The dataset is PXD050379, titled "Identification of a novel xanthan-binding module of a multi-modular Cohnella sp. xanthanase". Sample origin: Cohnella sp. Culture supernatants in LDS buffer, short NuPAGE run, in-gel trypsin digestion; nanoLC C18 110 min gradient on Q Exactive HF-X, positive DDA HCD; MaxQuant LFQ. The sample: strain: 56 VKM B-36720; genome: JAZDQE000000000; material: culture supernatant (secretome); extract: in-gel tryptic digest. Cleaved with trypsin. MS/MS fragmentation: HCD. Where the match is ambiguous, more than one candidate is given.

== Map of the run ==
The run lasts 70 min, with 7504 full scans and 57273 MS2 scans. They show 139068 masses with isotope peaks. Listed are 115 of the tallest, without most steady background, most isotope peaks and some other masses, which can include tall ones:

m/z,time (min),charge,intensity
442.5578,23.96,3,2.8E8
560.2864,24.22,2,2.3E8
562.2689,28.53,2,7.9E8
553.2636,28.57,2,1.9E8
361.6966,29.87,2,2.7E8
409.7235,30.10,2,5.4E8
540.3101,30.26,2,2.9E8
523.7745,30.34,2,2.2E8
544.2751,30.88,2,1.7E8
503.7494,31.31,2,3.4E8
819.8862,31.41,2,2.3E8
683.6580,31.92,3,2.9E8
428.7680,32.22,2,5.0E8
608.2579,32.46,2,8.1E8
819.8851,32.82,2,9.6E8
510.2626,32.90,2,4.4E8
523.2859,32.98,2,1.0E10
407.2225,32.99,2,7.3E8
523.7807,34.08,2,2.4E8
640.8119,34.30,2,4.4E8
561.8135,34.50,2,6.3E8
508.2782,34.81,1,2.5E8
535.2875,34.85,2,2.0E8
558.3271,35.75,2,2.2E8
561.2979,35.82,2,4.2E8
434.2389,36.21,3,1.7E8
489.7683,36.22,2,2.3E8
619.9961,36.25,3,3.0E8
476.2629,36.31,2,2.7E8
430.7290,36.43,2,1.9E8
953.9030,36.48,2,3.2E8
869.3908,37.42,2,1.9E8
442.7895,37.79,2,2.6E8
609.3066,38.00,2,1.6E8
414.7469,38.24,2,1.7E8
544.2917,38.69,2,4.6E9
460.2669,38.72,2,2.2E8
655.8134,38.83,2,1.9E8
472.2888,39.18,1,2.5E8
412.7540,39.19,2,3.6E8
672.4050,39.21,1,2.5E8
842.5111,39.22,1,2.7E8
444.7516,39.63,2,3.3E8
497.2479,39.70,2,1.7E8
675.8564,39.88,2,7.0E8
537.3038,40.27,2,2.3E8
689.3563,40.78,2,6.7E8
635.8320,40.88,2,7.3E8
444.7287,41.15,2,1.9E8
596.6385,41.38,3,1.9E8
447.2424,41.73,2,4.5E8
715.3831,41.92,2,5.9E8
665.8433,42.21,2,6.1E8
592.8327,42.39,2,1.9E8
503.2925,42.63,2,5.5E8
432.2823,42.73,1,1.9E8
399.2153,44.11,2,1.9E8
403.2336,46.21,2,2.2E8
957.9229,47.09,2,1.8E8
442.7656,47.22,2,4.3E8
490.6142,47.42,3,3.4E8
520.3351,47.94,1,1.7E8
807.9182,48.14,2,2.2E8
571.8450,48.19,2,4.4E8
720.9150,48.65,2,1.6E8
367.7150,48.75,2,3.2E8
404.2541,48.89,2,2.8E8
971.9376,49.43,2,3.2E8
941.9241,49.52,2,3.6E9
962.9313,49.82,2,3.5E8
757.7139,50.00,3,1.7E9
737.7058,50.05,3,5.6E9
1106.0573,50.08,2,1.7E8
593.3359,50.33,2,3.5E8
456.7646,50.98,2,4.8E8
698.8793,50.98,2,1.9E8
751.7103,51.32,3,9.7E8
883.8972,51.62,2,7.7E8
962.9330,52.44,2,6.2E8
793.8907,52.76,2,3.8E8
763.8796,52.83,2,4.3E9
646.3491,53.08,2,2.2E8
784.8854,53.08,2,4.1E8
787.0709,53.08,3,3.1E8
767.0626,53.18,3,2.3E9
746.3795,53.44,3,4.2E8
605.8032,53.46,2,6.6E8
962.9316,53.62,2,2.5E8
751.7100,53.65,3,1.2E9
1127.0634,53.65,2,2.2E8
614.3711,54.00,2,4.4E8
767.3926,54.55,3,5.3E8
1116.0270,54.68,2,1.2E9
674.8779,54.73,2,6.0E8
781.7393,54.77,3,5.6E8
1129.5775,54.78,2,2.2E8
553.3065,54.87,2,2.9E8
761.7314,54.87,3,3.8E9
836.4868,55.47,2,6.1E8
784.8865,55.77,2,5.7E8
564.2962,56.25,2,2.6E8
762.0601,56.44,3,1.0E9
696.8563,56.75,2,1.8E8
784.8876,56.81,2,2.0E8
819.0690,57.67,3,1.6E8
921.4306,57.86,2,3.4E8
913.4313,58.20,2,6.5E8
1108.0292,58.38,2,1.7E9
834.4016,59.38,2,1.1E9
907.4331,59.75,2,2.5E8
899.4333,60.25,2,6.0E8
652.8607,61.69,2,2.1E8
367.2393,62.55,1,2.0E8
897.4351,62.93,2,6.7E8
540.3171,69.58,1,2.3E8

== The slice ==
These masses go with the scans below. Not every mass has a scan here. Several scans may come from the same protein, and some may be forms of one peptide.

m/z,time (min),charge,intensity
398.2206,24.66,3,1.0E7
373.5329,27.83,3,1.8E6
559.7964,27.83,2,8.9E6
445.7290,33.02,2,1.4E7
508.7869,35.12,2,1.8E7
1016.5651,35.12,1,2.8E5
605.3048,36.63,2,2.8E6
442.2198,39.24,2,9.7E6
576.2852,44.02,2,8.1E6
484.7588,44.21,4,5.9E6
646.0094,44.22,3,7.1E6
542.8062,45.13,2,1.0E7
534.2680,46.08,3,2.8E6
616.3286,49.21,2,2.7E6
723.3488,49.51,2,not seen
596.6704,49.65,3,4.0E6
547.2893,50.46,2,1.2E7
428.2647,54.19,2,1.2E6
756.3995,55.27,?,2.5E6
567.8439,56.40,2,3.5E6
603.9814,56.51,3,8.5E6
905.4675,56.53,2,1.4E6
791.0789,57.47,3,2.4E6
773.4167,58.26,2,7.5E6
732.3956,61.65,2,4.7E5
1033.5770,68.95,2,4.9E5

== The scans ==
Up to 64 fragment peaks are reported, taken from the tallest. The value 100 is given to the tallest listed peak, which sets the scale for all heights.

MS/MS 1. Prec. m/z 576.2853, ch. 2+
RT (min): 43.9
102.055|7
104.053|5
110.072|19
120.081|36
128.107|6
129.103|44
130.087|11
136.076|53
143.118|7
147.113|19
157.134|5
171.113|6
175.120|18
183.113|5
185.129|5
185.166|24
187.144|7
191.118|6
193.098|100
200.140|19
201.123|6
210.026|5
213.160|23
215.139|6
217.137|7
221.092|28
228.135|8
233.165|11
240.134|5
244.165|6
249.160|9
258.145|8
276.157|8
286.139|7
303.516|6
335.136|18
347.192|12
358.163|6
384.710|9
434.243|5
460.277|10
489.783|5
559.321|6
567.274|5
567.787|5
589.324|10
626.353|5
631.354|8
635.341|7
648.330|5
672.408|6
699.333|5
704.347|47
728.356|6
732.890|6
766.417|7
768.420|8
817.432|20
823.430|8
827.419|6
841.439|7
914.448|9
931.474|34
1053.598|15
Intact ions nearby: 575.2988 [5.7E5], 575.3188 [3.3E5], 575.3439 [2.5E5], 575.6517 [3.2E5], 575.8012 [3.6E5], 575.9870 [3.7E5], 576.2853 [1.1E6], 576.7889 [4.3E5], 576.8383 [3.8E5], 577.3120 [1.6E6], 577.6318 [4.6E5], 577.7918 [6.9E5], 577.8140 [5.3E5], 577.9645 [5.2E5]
Possible identities:
1. GYNIDELAEK	99%
Protein: Citrate synthase (citZ, A0ABT6TCM1, Cohnella hashimotonis)
Peak assignments:
ion	m/z
immonium E	102.055
y1-H2O	129.103
y1-NH3	130.087
immonium Y	136.076
y1	147.113
internal LA-CO	157.134
internal LA	185.129
a2	193.098
internal NI-CO	200.140
b2	221.092
internal NI	228.135
y2-H2O	258.145
y2	276.157
b3	335.136
y3	347.192
internal IDE	358.163
y4	460.277
parent-H2O^2+	567.274
y5	589.324
y6	704.347
y7	817.432
y8-NH3	914.448
y8	931.474

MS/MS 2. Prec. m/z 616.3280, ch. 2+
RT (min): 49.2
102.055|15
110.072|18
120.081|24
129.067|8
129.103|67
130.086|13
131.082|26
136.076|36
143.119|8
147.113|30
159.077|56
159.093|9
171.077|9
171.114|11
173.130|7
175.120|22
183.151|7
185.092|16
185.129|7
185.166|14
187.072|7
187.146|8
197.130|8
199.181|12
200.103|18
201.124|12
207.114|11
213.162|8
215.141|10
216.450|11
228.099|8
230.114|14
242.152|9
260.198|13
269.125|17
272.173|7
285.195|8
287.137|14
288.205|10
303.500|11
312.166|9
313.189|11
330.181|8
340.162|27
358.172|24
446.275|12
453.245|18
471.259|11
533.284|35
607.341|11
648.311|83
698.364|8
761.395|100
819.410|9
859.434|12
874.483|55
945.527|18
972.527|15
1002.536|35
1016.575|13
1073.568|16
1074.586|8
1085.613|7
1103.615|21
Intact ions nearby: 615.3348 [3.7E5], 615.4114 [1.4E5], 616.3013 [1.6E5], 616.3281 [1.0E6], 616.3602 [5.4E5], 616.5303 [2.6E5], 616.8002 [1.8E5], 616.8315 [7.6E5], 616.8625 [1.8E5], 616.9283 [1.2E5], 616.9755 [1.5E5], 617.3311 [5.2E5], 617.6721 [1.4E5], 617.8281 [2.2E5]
Possible identities:
1. GAASALIAEC[Carbamidomethyl]IR	99%
Protein: GNAT family N-acetyltransferase (KB449_29135, A0ABT6TQB9, Cohnella hashimotonis)
Peak assignments:
ion	m/z
immonium E	102.055
b2	129.067
y1	175.120
b3	200.103
internal AAS	230.114
b4-H2O	269.125
b4	287.137
y2	288.205
a5	330.181
b5-H2O	340.162
b5	358.172
b6-H2O	453.245
b6	471.259
y5	648.311
y6	761.395
y7	874.483
y8	945.527
Likely co-fragmented peptide: KSAAQLMELIK/2 at m/z 616.36, with y1 147.113, y2 260.198, b8 859.434, b9 972.527, b10 1085.613, y10 1103.615

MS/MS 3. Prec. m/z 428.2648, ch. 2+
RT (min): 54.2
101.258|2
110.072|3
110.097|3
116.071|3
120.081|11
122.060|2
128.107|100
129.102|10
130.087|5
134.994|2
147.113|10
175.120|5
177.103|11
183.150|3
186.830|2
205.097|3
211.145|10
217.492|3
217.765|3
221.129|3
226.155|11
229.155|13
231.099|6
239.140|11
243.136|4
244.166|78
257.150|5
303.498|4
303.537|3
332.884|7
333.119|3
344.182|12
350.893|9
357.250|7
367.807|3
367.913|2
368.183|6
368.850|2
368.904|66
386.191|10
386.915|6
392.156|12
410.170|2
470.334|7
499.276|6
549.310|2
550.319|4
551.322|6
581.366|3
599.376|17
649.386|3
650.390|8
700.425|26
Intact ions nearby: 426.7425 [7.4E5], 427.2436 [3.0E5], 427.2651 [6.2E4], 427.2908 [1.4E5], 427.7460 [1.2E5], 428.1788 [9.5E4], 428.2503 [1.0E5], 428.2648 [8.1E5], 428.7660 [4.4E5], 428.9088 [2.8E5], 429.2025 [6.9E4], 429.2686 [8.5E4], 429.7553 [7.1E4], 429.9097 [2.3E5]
Possible identities:
1. [Acetyl]-LTELLPK	85%
Protein: carbonic anhydrase (KB449_11485, A0ABT6TFV2, Cohnella hashimotonis)
Peak assignments:
ion	m/z
a1	128.107
y1-H2O	129.102
y1-NH3	130.087
y1	147.113
internal LP-CO	183.150
internal LP	211.145
y2-H2O	226.155
a2	229.155
internal TE	231.099
b2-H2O	239.140
internal EL	243.136
y2	244.166
b2	257.150
internal TEL	344.182
y3	357.250
b3-H2O	368.183
b3	386.191
y4	470.334
b4	499.276
y5-H2O	581.366
y5	599.376
y6	700.425

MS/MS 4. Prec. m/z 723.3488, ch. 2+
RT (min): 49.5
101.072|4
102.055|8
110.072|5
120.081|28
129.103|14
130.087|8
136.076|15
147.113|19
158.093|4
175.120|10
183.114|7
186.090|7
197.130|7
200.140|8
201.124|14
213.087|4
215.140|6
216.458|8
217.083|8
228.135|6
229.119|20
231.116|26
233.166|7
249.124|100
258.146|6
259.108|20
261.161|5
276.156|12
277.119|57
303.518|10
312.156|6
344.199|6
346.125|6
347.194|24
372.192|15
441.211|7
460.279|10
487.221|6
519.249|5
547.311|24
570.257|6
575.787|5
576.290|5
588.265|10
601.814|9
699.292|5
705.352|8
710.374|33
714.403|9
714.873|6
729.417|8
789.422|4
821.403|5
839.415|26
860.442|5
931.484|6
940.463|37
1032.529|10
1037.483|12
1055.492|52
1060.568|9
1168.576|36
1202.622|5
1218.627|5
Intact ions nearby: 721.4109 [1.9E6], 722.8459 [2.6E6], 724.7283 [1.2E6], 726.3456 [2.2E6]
Possible identities:
1. EFLDTEYSLAEK with an M+1 precursor	99%
Protein: Sporulation protein Cse60 (KB449_13510, A0ABT6TGN0, Cohnella hashimotonis)
Peak assignments:
ion	m/z
a1	102.055
immonium F	120.081
y1-H2O	129.103
y1-NH3	130.087
immonium Y	136.076
y1	147.113
internal SL-H2O	183.114
internal SL	201.124
internal DT	217.083
internal LD	229.119
internal FL-CO	233.166
a2	249.124
y2-H2O	258.146
b2-H2O	259.108
internal FL	261.161
y2	276.156
b2	277.119
internal DTE	346.125
y3	347.194
b3-H2O	372.192
y4	460.279
b4-H2O	487.221
y9-H2O^2+	519.249
y5	547.311
y10-H2O^2+	575.787
y10-H2O^2+ iso1	576.290
b5-H2O	588.265
y6	710.374
y7-H2O	821.403
y7	839.415
y8	940.463
y9-H2O	1037.483
y9	1055.492
y10	1168.576

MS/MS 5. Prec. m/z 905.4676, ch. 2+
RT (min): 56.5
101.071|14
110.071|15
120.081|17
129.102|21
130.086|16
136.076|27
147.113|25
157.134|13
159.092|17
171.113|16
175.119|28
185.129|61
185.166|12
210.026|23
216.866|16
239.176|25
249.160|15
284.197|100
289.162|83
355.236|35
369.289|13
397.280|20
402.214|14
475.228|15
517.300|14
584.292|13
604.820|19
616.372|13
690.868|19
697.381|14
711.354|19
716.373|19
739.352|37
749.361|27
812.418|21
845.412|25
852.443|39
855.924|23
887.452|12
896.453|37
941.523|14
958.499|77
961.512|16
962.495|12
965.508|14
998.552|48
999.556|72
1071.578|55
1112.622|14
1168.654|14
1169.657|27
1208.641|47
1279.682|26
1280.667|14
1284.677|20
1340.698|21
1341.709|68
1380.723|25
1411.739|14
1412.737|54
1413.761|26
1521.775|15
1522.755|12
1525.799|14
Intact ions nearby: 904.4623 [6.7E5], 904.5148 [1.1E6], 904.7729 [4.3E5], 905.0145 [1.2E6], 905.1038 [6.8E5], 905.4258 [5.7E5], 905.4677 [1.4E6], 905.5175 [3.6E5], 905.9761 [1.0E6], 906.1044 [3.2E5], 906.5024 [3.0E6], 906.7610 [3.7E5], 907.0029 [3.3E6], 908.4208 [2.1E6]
Possible identities: no peptide assigned

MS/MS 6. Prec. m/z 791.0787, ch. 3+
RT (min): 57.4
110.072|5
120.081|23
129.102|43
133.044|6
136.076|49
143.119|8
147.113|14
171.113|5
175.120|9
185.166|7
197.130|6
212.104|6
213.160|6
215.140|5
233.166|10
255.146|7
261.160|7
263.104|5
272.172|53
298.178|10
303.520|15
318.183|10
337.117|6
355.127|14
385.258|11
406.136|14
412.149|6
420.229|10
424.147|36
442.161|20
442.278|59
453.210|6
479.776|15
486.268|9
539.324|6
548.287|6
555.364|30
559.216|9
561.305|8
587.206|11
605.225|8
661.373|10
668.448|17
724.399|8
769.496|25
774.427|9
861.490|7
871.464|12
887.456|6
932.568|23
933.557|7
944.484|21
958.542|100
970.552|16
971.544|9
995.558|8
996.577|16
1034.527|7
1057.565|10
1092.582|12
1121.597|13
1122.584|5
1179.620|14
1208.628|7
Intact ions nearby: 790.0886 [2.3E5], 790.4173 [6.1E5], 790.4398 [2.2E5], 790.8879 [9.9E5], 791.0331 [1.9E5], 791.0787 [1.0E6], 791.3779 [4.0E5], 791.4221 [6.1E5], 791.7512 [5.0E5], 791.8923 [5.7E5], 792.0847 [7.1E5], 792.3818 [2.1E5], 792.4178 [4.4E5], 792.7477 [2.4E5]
Possible identities:
1. GLKPNVDFYSASC[Carbamidomethyl]YTLLGIPR	99%
Protein: Citrate synthase (citZ, A0ABT6TCM1, Cohnella hashimotonis)
Peak assignments:
ion	m/z
immonium F	120.081
immonium C(cam)	133.044
immonium Y	136.076
a2	143.119
b2	171.113
y1	175.120
y2-NH3	255.146
y2	272.172
y3	385.258
internal SASC[Carbamidomethyl]	406.136
y4	442.278
y5	555.364
y6	668.448
b7	724.399
y7	769.496
b8	871.464
y8	932.568
b9	1034.527
y9	1092.582
y10	1179.620

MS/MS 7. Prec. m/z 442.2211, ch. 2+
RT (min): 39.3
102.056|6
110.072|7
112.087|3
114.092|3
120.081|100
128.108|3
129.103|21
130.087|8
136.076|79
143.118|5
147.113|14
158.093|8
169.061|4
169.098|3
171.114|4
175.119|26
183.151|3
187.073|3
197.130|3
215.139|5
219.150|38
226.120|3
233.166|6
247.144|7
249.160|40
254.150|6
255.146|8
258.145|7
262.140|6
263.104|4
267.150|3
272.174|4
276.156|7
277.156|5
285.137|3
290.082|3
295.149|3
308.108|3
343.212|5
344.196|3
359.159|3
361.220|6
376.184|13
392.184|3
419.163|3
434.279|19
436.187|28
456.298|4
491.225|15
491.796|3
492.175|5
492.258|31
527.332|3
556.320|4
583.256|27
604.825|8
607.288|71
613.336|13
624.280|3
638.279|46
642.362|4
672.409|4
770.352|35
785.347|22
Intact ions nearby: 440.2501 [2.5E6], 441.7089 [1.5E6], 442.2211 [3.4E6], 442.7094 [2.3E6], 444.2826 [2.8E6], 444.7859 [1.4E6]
Possible identities:
1. LYDMSVR	99%
Protein: Citrate synthase (citZ, A0ABT6TCM1, Cohnella hashimotonis)
Peak assignments:
ion	m/z
immonium R-NH3	112.087
immonium Y	136.076
y1-NH3	158.093
y1	175.119
a2	249.160
b2	277.156
y3-H2O	343.212
y3-NH3	344.196
y3	361.220
b3	392.184
y4	492.258
y5	607.288
y6	770.352

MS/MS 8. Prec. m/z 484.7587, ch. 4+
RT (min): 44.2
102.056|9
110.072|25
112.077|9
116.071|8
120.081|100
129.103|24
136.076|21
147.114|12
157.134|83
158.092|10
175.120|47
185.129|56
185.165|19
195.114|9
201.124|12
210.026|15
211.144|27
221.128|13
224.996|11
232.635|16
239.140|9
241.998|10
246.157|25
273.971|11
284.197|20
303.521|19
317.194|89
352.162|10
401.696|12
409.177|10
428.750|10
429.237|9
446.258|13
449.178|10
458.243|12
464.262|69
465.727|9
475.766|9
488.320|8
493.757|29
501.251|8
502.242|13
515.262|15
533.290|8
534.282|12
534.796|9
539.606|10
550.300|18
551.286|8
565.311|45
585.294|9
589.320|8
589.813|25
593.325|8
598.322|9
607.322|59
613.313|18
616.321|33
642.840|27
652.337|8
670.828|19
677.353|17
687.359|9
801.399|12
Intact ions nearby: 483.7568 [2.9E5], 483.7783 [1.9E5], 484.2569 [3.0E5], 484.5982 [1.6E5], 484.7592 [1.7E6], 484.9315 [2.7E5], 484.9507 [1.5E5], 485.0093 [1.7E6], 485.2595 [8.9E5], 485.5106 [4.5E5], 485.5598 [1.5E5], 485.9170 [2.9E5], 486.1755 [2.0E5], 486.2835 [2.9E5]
Possible identities:
1. ALVLHADHELNASTFAAR	99%
Protein: Citrate synthase (citZ, A0ABT6TCM1, Cohnella hashimotonis)
Peak assignments:
ion	m/z
immonium E	102.056
immonium H	110.072
immonium F	120.081
a2	157.134
y1-NH3	158.092
y1	175.120
b2	185.129
y4^2+	232.635
y2	246.157
b3	284.197
y3	317.194
b8^2+	429.237
y4	464.262
b9^2+	493.757
b10^2+	550.300
y5	565.311
b11-H2O^2+	598.322
b11^2+	607.322
b12^2+	642.840
y6	652.337
b13-H2O^2+	677.353

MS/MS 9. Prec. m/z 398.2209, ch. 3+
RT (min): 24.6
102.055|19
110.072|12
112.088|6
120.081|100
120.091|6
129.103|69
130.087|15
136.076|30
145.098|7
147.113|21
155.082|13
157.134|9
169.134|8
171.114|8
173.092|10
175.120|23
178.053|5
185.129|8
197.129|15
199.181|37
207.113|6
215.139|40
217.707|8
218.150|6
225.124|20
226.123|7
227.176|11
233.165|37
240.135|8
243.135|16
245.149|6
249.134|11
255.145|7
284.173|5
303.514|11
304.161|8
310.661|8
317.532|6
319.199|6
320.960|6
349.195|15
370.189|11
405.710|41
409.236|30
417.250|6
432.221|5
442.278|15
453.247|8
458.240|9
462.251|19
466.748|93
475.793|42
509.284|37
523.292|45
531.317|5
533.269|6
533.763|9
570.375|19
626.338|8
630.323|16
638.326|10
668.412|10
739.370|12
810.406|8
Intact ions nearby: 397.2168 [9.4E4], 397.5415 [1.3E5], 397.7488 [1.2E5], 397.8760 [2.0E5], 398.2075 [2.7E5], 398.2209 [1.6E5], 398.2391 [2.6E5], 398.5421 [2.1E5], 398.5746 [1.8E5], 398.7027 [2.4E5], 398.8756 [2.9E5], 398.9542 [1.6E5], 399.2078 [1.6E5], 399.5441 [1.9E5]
Possible identities: none found

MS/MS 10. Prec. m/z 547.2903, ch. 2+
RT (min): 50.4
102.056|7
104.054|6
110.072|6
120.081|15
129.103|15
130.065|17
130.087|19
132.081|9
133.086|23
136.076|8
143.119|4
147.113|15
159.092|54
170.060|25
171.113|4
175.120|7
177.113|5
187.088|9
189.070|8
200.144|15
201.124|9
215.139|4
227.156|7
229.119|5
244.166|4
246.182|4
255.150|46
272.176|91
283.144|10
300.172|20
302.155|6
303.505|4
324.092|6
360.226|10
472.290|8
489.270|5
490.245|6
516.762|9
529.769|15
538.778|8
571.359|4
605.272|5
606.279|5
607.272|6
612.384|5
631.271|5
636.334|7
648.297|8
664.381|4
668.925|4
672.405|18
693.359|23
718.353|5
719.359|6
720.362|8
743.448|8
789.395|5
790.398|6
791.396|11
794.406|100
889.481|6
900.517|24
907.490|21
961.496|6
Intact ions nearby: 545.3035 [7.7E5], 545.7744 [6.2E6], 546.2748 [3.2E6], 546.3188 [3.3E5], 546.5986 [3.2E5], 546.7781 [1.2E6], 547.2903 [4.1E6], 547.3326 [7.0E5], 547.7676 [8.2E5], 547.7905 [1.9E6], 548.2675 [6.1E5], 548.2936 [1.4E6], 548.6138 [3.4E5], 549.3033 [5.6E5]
Possible identities:
1. WLTGFENVK	99%
Protein: carbonic anhydrase (KB449_11485, A0ABT6TFV2, Cohnella hashimotonis)
Peak assignments:
ion	m/z
immonium E	102.056
immonium F	120.081
y1-H2O	129.103
y1-NH3	130.087
y1	147.113
immonium W	159.092
internal LT	215.139
y2	246.182
a2	272.176
b2	300.172
y3	360.226
y4	489.270
parent-NH3^2+	538.778
y5	636.334
y6	693.359
y7	794.406
y8-H2O	889.481
y8	907.490
Likely co-fragmented peptide: MGLALDMSPR/2 at m/z 545.77, with y1 175.120, b2 189.070, b3 302.155, y4 490.245, y5 605.272, y6 718.353, y7 789.395

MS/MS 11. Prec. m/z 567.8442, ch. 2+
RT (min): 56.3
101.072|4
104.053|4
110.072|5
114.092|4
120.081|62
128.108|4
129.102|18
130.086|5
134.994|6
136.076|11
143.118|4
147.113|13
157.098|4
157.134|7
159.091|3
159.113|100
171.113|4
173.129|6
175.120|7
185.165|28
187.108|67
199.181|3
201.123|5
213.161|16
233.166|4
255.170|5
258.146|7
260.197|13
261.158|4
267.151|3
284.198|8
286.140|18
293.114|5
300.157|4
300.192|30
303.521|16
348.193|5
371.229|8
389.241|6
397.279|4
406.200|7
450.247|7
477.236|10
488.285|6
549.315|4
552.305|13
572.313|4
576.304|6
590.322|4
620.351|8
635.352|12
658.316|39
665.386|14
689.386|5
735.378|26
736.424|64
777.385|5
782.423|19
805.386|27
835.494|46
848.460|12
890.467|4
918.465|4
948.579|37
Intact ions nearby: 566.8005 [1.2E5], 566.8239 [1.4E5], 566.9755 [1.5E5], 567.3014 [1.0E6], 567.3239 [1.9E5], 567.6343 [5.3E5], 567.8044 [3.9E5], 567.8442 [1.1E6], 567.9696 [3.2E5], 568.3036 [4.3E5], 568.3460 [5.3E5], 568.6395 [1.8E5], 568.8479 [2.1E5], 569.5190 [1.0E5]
Possible identities:
1. SVIVALYELK	99%
Protein: carbonic anhydrase (KB449_11485, A0ABT6TFV2, Cohnella hashimotonis)
Peak assignments:
ion	m/z
y1-H2O	129.102
y1-NH3	130.086
immonium Y	136.076
internal VA-CO	143.118
y1	147.113
a2	159.113
internal VA	171.113
internal VI-CO	185.165
b2	187.108
internal VI	213.161
y2	260.197
internal IVA	284.198
internal YE	293.114
b3	300.192
internal ALY	348.193
y3-H2O	371.229
y3	389.241
internal IVAL	397.279
internal LYE	406.200
internal ALYE	477.236
y4	552.305
y5	665.386
y6	736.424
y7	835.494
y8	948.579

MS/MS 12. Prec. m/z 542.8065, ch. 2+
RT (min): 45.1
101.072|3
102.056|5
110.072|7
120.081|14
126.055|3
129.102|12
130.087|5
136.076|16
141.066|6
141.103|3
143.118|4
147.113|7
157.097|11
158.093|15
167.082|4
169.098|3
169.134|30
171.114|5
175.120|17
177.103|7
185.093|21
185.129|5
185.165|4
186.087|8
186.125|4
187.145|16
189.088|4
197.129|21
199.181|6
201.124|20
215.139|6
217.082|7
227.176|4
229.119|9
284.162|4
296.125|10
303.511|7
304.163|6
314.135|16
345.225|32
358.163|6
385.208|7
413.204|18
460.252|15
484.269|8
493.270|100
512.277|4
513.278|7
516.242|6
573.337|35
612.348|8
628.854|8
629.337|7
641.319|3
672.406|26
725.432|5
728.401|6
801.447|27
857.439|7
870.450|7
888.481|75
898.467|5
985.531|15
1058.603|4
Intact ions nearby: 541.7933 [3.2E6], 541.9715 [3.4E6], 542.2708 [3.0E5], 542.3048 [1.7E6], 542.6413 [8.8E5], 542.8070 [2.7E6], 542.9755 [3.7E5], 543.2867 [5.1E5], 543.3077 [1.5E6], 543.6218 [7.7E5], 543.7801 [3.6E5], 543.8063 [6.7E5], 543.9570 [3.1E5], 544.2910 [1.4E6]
Possible identities:
1. VPSEVIDGLR	99%
Protein: Citrate synthase (citZ, A0ABT6TCM1, Cohnella hashimotonis)
Peak assignments:
ion	m/z
immonium E	102.056
internal GL-CO	143.118
internal PS-CO	157.097
y1-NH3	158.093
internal PS-H2O	167.082
a2	169.134
internal GL	171.114
y1	175.120
internal PS	185.093
internal SE-CO	189.088
b2	197.129
internal EV-CO	201.124
internal SE	217.082
internal EV	229.119
b3	284.162
internal PSE-H2O	296.125
internal PSE	314.135
y3	345.225
a4	385.208
b4	413.204
y4	460.252
y9-H2O^2+	484.269
y9^2+	493.270
b5	512.277
y5	573.337
internal PSEVID	641.319
y6	672.406
y7	801.447
y8	888.481
y9	985.531

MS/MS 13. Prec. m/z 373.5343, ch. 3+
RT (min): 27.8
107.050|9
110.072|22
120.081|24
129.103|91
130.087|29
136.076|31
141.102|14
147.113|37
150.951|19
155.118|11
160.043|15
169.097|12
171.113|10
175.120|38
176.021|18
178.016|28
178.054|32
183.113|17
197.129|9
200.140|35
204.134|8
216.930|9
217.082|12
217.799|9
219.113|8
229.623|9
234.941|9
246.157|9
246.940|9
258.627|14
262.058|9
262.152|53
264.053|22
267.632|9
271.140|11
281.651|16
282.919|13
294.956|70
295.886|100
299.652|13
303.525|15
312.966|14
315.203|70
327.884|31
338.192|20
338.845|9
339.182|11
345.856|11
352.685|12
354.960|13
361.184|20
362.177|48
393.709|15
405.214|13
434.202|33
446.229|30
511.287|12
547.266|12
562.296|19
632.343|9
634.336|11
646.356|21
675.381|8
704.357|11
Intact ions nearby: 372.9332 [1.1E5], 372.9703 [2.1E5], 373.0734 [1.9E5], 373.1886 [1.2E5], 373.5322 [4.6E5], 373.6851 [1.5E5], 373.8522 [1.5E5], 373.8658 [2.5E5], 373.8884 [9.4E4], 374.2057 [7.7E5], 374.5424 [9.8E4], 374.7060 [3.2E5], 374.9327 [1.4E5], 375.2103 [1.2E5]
Possible identities:
1. NLSELKGDSR	99%
Protein: Citrate synthase (citZ, A0ABT6TCM1, Cohnella hashimotonis)
Peak assignments:
ion	m/z
y1	175.120
a2	200.140
y2	262.152
y5^2+	281.651
y6^2+	338.192
y7-H2O^2+	393.709
y4	434.202
y8^2+	446.229
y5	562.296
y6	675.381

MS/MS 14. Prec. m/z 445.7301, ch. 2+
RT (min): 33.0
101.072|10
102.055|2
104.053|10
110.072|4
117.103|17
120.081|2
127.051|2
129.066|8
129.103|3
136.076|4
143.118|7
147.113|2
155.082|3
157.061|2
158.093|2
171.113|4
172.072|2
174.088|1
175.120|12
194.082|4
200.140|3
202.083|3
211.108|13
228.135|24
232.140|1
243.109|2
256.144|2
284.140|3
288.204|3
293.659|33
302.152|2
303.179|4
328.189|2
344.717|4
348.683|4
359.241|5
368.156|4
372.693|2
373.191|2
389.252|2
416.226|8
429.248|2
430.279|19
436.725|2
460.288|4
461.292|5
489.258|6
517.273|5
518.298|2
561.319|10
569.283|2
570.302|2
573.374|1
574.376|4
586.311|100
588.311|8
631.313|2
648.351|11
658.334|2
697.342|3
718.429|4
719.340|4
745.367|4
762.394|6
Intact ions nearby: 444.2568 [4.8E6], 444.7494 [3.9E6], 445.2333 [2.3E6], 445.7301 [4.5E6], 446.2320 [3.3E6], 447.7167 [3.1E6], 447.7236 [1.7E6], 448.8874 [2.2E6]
Possible identities:
1. GANSMAALR	99%
Protein: Citrate synthase (citZ, A0ABT6TCM1, Cohnella hashimotonis)
Peak assignments:
ion	m/z
a2	101.072
immonium M	104.053
b2	129.066
y1-NH3	158.093
y1	175.120
b3	243.109
y2	288.204
y3	359.241
y7-H2O^2+	372.693
y7-NH3^2+	373.191
y4	430.279
parent-H2O^2+	436.725
y5	561.319
y6	648.351
y7-NH3	745.367
y7	762.394

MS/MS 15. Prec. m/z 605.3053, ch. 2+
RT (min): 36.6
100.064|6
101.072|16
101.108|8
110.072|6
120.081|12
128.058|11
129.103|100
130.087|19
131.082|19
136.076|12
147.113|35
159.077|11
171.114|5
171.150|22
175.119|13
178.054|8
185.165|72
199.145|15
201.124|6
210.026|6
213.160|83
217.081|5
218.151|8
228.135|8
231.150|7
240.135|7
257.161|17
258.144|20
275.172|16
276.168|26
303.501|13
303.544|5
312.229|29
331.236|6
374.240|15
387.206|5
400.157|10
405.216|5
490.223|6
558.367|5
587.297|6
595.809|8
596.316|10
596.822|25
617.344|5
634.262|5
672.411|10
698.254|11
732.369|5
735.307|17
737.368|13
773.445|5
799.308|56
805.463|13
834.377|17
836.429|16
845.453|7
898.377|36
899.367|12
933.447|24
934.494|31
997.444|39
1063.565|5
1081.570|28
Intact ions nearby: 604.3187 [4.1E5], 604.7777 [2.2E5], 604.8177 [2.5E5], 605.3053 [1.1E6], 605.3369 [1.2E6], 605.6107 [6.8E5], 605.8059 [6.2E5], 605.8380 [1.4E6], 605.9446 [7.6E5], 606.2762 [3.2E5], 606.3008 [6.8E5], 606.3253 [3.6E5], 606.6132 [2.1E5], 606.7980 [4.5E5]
Possible identities:
1. LVVVTC[Carbamidomethyl]M[Oxidation]DTR	99%
Protein: carbonic anhydrase (KB449_11485, A0ABT6TFV2, Cohnella hashimotonis)
Peak assignments:
ion	m/z
y1	175.119
a2	185.165
b2	213.160
y2	276.168
b3	312.229
y6^2+	400.157
y8-H2O^2+	490.223
y5-CH4SO	634.262
y5	698.254
y6-CH4SO	735.307
y6	799.308
y7-CH4SO	834.377
y7	898.377
y8-CH4SO	933.447
y8	997.444

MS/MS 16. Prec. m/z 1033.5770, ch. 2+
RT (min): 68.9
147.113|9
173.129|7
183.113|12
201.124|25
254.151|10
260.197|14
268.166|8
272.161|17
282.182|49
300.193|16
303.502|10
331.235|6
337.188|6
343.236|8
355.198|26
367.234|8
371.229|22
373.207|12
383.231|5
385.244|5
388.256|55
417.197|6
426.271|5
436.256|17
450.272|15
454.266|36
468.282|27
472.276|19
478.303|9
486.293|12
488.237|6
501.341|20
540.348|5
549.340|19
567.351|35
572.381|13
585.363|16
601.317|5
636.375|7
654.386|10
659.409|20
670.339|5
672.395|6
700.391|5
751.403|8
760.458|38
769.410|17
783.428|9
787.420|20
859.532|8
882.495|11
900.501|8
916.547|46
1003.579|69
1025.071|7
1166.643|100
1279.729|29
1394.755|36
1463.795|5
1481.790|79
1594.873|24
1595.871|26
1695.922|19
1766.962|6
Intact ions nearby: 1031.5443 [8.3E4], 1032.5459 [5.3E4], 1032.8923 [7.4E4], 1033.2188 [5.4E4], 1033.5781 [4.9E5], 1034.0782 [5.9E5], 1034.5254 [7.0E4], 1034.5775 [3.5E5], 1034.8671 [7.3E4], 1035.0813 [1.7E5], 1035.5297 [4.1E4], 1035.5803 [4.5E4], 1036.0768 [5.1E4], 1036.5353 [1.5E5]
Possible identities:
1. VTVATLSDIYSGVTSAIGALK	99%
Protein: Citrate synthase (citZ, A0ABT6TCM1, Cohnella hashimotonis)
Peak assignments:
ion	m/z
y1	147.113
a2	173.129
b2-H2O	183.113
b2	201.124
internal TVA-H2O	254.151
y2	260.197
internal TVA	272.161
b3-H2O	282.182
b3	300.193
y3	331.235
a4	343.236
b4	371.229
internal TVAT	373.207
internal VATL	385.244
y4	388.256
internal TLSD	417.197
b5-H2O	454.266
b5	472.276
y5	501.341
b6-H2O	567.351
y6	572.381
b6	585.363
b7-H2O	654.386
y7	659.409
b7	672.395
y8	760.458
b8-H2O	769.410
b8	787.420
y9	859.532
b9-H2O	882.495
b9	900.501
y10	916.547
y11	1003.579
parent-NH3^2+	1025.071
y12	1166.643
y13	1279.729
y14	1394.755
y15	1481.790
y16	1594.873
y16 iso1	1595.871
y17	1695.922
y18	1766.962

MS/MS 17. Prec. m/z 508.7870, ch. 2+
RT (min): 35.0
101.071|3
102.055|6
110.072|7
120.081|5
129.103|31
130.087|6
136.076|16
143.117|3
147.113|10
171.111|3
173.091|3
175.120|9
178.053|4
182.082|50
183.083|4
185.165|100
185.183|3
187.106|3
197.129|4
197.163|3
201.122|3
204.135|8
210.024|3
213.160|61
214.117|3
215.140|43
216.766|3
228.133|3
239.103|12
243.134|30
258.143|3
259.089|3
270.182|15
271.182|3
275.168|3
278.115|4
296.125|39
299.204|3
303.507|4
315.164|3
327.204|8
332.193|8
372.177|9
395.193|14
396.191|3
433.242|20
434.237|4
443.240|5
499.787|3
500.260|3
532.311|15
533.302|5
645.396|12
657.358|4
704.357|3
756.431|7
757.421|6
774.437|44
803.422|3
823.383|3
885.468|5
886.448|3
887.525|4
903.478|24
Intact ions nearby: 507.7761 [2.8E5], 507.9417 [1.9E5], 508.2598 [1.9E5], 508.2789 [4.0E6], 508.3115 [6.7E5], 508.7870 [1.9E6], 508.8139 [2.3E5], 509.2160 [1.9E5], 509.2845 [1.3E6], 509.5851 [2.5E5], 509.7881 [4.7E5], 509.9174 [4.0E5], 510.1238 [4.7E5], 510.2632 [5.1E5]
Possible identities:
1. IEELVTGQK	99%
Protein: Citrate synthase (citZ, A0ABT6TCM1, Cohnella hashimotonis)
Peak assignments:
ion	m/z
immonium Q	101.071
immonium E	102.055
y1-H2O	129.103
y1-NH3	130.087
y1	147.113
a2	215.140
b2	243.134
y2-NH3	258.143
y2	275.168
y3-NH3	315.164
y3	332.193
b3	372.177
y4	433.242
y8-H2O^2+	443.240
y5	532.311
y6	645.396
y7-H2O	756.431
y7	774.437
y8-H2O	885.468
y8-NH3	886.448
y8	903.478

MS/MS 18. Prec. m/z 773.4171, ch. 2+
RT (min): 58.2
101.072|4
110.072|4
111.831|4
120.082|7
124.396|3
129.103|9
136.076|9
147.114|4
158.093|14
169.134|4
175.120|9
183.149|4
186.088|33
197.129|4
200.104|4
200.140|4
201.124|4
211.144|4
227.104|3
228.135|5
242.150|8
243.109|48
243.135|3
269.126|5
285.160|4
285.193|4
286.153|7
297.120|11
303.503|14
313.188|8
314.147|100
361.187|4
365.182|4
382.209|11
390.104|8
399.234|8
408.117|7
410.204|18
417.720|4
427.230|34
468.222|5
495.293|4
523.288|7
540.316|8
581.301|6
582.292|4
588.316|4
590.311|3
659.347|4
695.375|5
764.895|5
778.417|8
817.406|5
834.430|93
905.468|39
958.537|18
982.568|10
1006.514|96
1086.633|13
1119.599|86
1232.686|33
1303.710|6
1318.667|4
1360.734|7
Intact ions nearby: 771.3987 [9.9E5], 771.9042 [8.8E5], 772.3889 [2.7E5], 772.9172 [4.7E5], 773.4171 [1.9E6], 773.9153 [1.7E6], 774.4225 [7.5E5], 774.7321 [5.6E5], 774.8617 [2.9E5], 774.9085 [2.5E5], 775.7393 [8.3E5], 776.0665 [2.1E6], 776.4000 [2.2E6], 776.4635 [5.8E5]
Possible identities:
1. NAGAIITAPFGNIMR	99%
Protein: carbonic anhydrase (KB449_11485, A0ABT6TFV2, Cohnella hashimotonis)
Peak assignments:
ion	m/z
immonium F	120.082
a2	158.093
y1	175.120
b2	186.088
internal AGA	200.104
internal NI-CO	200.140
internal NI	228.135
internal GAI	242.150
b3	243.109
a4	286.153
b4-NH3	297.120
internal AGAI	313.188
b4	314.147
a5	399.234
b5-NH3	410.204
y7^2+	417.720
b5	427.230
b6-NH3	523.288
b6	540.316
y5	590.311
b8-NH3	695.375
parent-NH3^2+	764.895
y7-NH3	817.406
y7	834.430
y8	905.468
y9	1006.514
y10	1119.599
y11	1232.686
y12	1303.710
y13	1360.734

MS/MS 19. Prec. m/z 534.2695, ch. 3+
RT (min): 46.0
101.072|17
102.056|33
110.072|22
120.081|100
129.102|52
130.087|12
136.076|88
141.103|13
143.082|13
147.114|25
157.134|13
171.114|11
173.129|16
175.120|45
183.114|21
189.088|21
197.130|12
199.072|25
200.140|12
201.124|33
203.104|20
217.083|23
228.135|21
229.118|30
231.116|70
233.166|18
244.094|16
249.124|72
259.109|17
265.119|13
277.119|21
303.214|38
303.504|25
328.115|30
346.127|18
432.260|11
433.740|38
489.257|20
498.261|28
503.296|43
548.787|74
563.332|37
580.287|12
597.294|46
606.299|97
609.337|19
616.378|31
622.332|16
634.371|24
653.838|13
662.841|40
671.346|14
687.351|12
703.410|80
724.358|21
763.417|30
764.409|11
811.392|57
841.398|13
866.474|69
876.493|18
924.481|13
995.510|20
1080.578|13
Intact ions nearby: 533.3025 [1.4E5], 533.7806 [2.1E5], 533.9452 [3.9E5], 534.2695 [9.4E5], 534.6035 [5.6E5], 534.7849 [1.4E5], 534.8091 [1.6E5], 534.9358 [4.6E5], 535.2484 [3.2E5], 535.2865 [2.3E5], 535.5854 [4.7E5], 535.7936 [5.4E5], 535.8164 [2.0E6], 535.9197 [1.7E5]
Possible identities:
1. EFLDTEYSLAEKR	99%
Protein: Sporulation protein Cse60 (KB449_13510, A0ABT6TGN0, Cohnella hashimotonis)
Peak assignments:
ion	m/z
a1	102.056
immonium F	120.081
immonium Y	136.076
internal SL-CO	173.129
y1	175.120
internal SL-H2O	183.114
internal DT-CO	189.088
internal DT-H2O	199.072
internal SL	201.124
internal DT	217.083
internal LD	229.118
a2	249.124
b2-H2O	259.109
b2	277.119
y2	303.214
internal DTE-H2O	328.115
internal DTE	346.127
y3	432.260
y7^2+	433.740
y8-H2O^2+	489.257
y8^2+	498.261
y4	503.296
y9^2+	548.787
y10-H2O^2+	597.294
y10^2+	606.299
y5	616.378
y11-H2O^2+	653.838
y11^2+	662.841
y6	703.410
y7	866.474
y8	995.510
Likely co-fragmented peptide: INEYGFIEAPYRK/3 at m/z 533.95, with y1 147.114, b2 228.135, y4 563.332, y5 634.371, y7 876.493, y9 1080.578

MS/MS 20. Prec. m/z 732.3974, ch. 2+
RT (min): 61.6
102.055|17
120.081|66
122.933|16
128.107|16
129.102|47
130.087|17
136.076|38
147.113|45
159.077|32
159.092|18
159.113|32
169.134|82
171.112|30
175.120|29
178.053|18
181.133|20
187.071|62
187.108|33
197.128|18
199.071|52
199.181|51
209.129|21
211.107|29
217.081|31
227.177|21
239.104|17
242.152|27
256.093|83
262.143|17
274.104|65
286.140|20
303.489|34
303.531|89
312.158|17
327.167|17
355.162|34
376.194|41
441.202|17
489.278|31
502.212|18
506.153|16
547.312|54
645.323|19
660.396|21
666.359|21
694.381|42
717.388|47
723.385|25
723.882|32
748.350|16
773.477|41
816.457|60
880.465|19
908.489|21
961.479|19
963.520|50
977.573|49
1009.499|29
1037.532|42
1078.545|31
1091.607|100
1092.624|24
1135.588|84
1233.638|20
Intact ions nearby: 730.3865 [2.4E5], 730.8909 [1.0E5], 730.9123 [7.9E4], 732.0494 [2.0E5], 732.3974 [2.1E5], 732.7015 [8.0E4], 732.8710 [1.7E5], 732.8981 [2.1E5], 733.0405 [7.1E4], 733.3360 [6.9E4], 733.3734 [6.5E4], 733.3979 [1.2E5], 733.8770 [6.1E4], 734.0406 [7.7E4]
Possible identities:
1. DASVNGFLLSVVDK	98%
Protein: Formate/nitrite transporter family protein (KB449_09845, A0ABT6TH53, Cohnella hashimotonis)
Peak assignments:
ion	m/z
immonium F	120.081
y1-H2O	129.102
y1-NH3	130.087
y1	147.113
a2	159.077
b2	187.071
b3-H2O	256.093
y2	262.143
b3	274.104
b4-H2O	355.162
y9^2+	489.278
y5	547.312
y6	660.396
y13-NH3^2+	666.359
parent-H2O^2+	723.385
parent-NH3^2+	723.882
y7	773.477
y9	977.573
y10	1091.607

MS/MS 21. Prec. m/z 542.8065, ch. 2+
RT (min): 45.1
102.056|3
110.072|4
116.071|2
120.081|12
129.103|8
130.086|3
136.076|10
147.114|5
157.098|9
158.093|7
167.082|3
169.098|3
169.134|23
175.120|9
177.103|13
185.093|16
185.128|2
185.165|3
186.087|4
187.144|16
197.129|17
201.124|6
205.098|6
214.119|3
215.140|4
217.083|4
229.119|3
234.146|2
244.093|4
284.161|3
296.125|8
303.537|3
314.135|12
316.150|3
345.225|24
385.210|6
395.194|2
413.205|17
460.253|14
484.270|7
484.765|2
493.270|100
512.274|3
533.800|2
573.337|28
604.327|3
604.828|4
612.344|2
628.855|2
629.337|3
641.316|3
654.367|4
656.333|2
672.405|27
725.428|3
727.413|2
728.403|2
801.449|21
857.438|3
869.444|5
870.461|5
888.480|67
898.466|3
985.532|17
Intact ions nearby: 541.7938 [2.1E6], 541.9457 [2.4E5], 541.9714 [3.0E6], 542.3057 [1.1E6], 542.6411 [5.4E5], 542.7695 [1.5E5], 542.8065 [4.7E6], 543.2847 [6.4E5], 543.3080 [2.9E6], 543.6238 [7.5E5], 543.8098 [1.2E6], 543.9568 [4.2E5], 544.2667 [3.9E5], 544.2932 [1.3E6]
The same precursor as scan 12 and at about the same time. Recurring here: scan 12's y3, y4, y5, y6, y7, y8, y9 and y9^2+.
Possible identities:
1. VPSEVIDGLR	99%
Protein: Citrate synthase (citZ, A0ABT6TCM1, Cohnella hashimotonis)
Peak assignments:
ion	m/z
immonium E	102.056
internal PS-CO	157.098
y1-NH3	158.093
internal PS-H2O	167.082
a2	169.134
y1	175.120
internal PS	185.093
b2	197.129
internal EV-CO	201.124
internal SE	217.083
internal EV	229.119
b3	284.161
internal PSE-H2O	296.125
internal PSE	314.135
internal SEV	316.150
y3	345.225
a4	385.210
b4-H2O	395.194
b4	413.205
y4	460.253
y9-H2O^2+	484.270
y9^2+	493.270
b5	512.274
parent-H2O^2+	533.800
y5	573.337
internal PSEVID	641.316
y6	672.405
y7	801.449
y8	888.480
y9	985.532

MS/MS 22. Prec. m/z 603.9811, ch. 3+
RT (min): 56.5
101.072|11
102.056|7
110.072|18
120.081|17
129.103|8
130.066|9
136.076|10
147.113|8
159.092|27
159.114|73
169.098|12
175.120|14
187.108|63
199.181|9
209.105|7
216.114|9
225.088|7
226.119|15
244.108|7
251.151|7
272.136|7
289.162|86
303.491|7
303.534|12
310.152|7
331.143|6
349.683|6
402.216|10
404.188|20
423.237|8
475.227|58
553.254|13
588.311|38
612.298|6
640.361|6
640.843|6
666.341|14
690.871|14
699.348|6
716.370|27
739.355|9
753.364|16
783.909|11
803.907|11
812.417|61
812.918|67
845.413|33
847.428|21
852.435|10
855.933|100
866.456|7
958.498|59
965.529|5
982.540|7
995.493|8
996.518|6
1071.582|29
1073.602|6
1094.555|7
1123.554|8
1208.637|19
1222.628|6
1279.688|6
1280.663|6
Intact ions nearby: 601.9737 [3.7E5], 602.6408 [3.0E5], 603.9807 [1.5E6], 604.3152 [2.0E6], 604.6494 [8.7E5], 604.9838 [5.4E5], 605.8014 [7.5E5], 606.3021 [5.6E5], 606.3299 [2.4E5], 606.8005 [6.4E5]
Possible identities: no confident match

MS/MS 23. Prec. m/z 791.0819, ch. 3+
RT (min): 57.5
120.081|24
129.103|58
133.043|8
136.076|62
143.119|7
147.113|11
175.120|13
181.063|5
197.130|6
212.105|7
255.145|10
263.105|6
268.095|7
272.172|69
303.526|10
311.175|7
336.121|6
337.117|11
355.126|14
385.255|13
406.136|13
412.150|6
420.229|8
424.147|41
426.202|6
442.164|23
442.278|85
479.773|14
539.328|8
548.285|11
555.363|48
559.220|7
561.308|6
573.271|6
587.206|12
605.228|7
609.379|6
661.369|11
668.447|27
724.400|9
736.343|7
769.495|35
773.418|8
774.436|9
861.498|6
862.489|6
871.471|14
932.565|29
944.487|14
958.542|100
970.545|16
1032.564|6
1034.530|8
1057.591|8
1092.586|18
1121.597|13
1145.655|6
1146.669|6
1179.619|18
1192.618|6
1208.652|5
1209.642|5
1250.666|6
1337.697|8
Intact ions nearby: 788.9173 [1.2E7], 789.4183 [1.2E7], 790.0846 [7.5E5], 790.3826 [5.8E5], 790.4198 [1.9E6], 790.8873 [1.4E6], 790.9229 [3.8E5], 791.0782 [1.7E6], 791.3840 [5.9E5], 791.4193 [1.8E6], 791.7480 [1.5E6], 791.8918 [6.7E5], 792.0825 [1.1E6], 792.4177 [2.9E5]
Same precursor as scan 6 and at about the same time. Recurring here: scan 6's y3, y4, y5, y6, y7, y8, y9 and y10.
Possible identities:
1. GLKPNVDFYSASC[Carbamidomethyl]YTLLGIPR	99%
Protein: Citrate synthase (citZ, A0ABT6TCM1, Cohnella hashimotonis)
Peak assignments:
ion	m/z
immonium F	120.081
immonium C(cam)	133.043
immonium Y	136.076
a2	143.119
y1	175.120
internal PN	212.105
y2-NH3	255.145
internal DF	263.105
y2	272.172
internal PNV	311.175
y3	385.255
internal PNVD	426.202
y4	442.278
y5	555.363
internal PNVDF	573.271
b6	609.379
y6	668.447
b7	724.400
y7	769.495
b8	871.471
y8	932.565
b9	1034.530
y9	1092.586
y10	1179.619
b11	1192.618
y11	1250.666
y12	1337.697

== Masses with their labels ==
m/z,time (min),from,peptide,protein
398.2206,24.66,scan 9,unknown,-
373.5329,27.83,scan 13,NLSELKGDSR,citZ
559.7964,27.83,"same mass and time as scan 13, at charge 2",NLSELKGDSR,citZ
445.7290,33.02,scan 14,GANSMAALR,citZ
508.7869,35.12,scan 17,IEELVTGQK,citZ
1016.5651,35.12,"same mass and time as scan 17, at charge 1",IEELVTGQK,citZ
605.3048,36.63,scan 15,LVVVTC[Carbamidomethyl]M[Oxidation]DTR,carbonic anhydrase (A0ABT6TFV2)
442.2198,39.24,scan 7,LYDMSVR,citZ
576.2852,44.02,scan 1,GYNIDELAEK,citZ
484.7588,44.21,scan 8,ALVLHADHELNASTFAAR,citZ
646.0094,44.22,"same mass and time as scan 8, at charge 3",ALVLHADHELNASTFAAR,citZ
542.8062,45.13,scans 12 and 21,VPSEVIDGLR,citZ
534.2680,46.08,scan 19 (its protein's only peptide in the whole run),EFLDTEYSLAEKR,Sporulation protein Cse60 (A0ABT6TGN0) (rests on one peptide)
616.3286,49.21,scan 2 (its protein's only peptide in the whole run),GAASALIAEC[Carbamidomethyl]IR,GNAT family N-acetyltransferase (A0ABT6TQB9) (rests on one peptide)
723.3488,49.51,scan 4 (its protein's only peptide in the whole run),EFLDTEYSLAEK with an M+1 precursor,Sporulation protein Cse60 (A0ABT6TGN0) (rests on one peptide)
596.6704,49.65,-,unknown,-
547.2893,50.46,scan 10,WLTGFENVK,carbonic anhydrase (A0ABT6TFV2)
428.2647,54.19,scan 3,[Acetyl]-LTELLPK,carbonic anhydrase (A0ABT6TFV2)
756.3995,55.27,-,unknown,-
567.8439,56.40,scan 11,SVIVALYELK,carbonic anhydrase (A0ABT6TFV2)
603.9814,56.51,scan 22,unknown,-
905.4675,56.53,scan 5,unknown,-
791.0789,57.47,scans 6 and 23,GLKPNVDFYSASC[Carbamidomethyl]YTLLGIPR,citZ
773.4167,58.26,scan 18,NAGAIITAPFGNIMR,carbonic anhydrase (A0ABT6TFV2)
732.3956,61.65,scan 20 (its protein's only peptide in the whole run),DASVNGFLLSVVDK,Formate/nitrite transporter family protein (A0ABT6TH53) (rests on one peptide)
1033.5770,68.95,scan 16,VTVATLSDIYSGVTSAIGALK,citZ

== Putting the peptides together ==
- Scans 1, 6, 7, 8, 12, 13, 14, 16, 17, 21 and 23: 9 peptides of Citrate synthase (citZ, A0ABT6TCM1, Cohnella hashimotonis). These scans cover residues 29-38, 72-81, 86-94, 175-213 and 275-321 of its 370 residues.
- Scans 3, 10, 11, 15 and 18: 5 peptides of carbonic anhydrase (KB449_11485, A0ABT6TFV2, Cohnella hashimotonis). These scans cover residues 33-49, 63-87 and 136-144 of its 199 residues.
- Scans 4 and 19: 2 peptides of Sporulation protein Cse60 (KB449_13510, A0ABT6TGN0, Cohnella hashimotonis). These scans cover residues 6-18 of its 61 residues.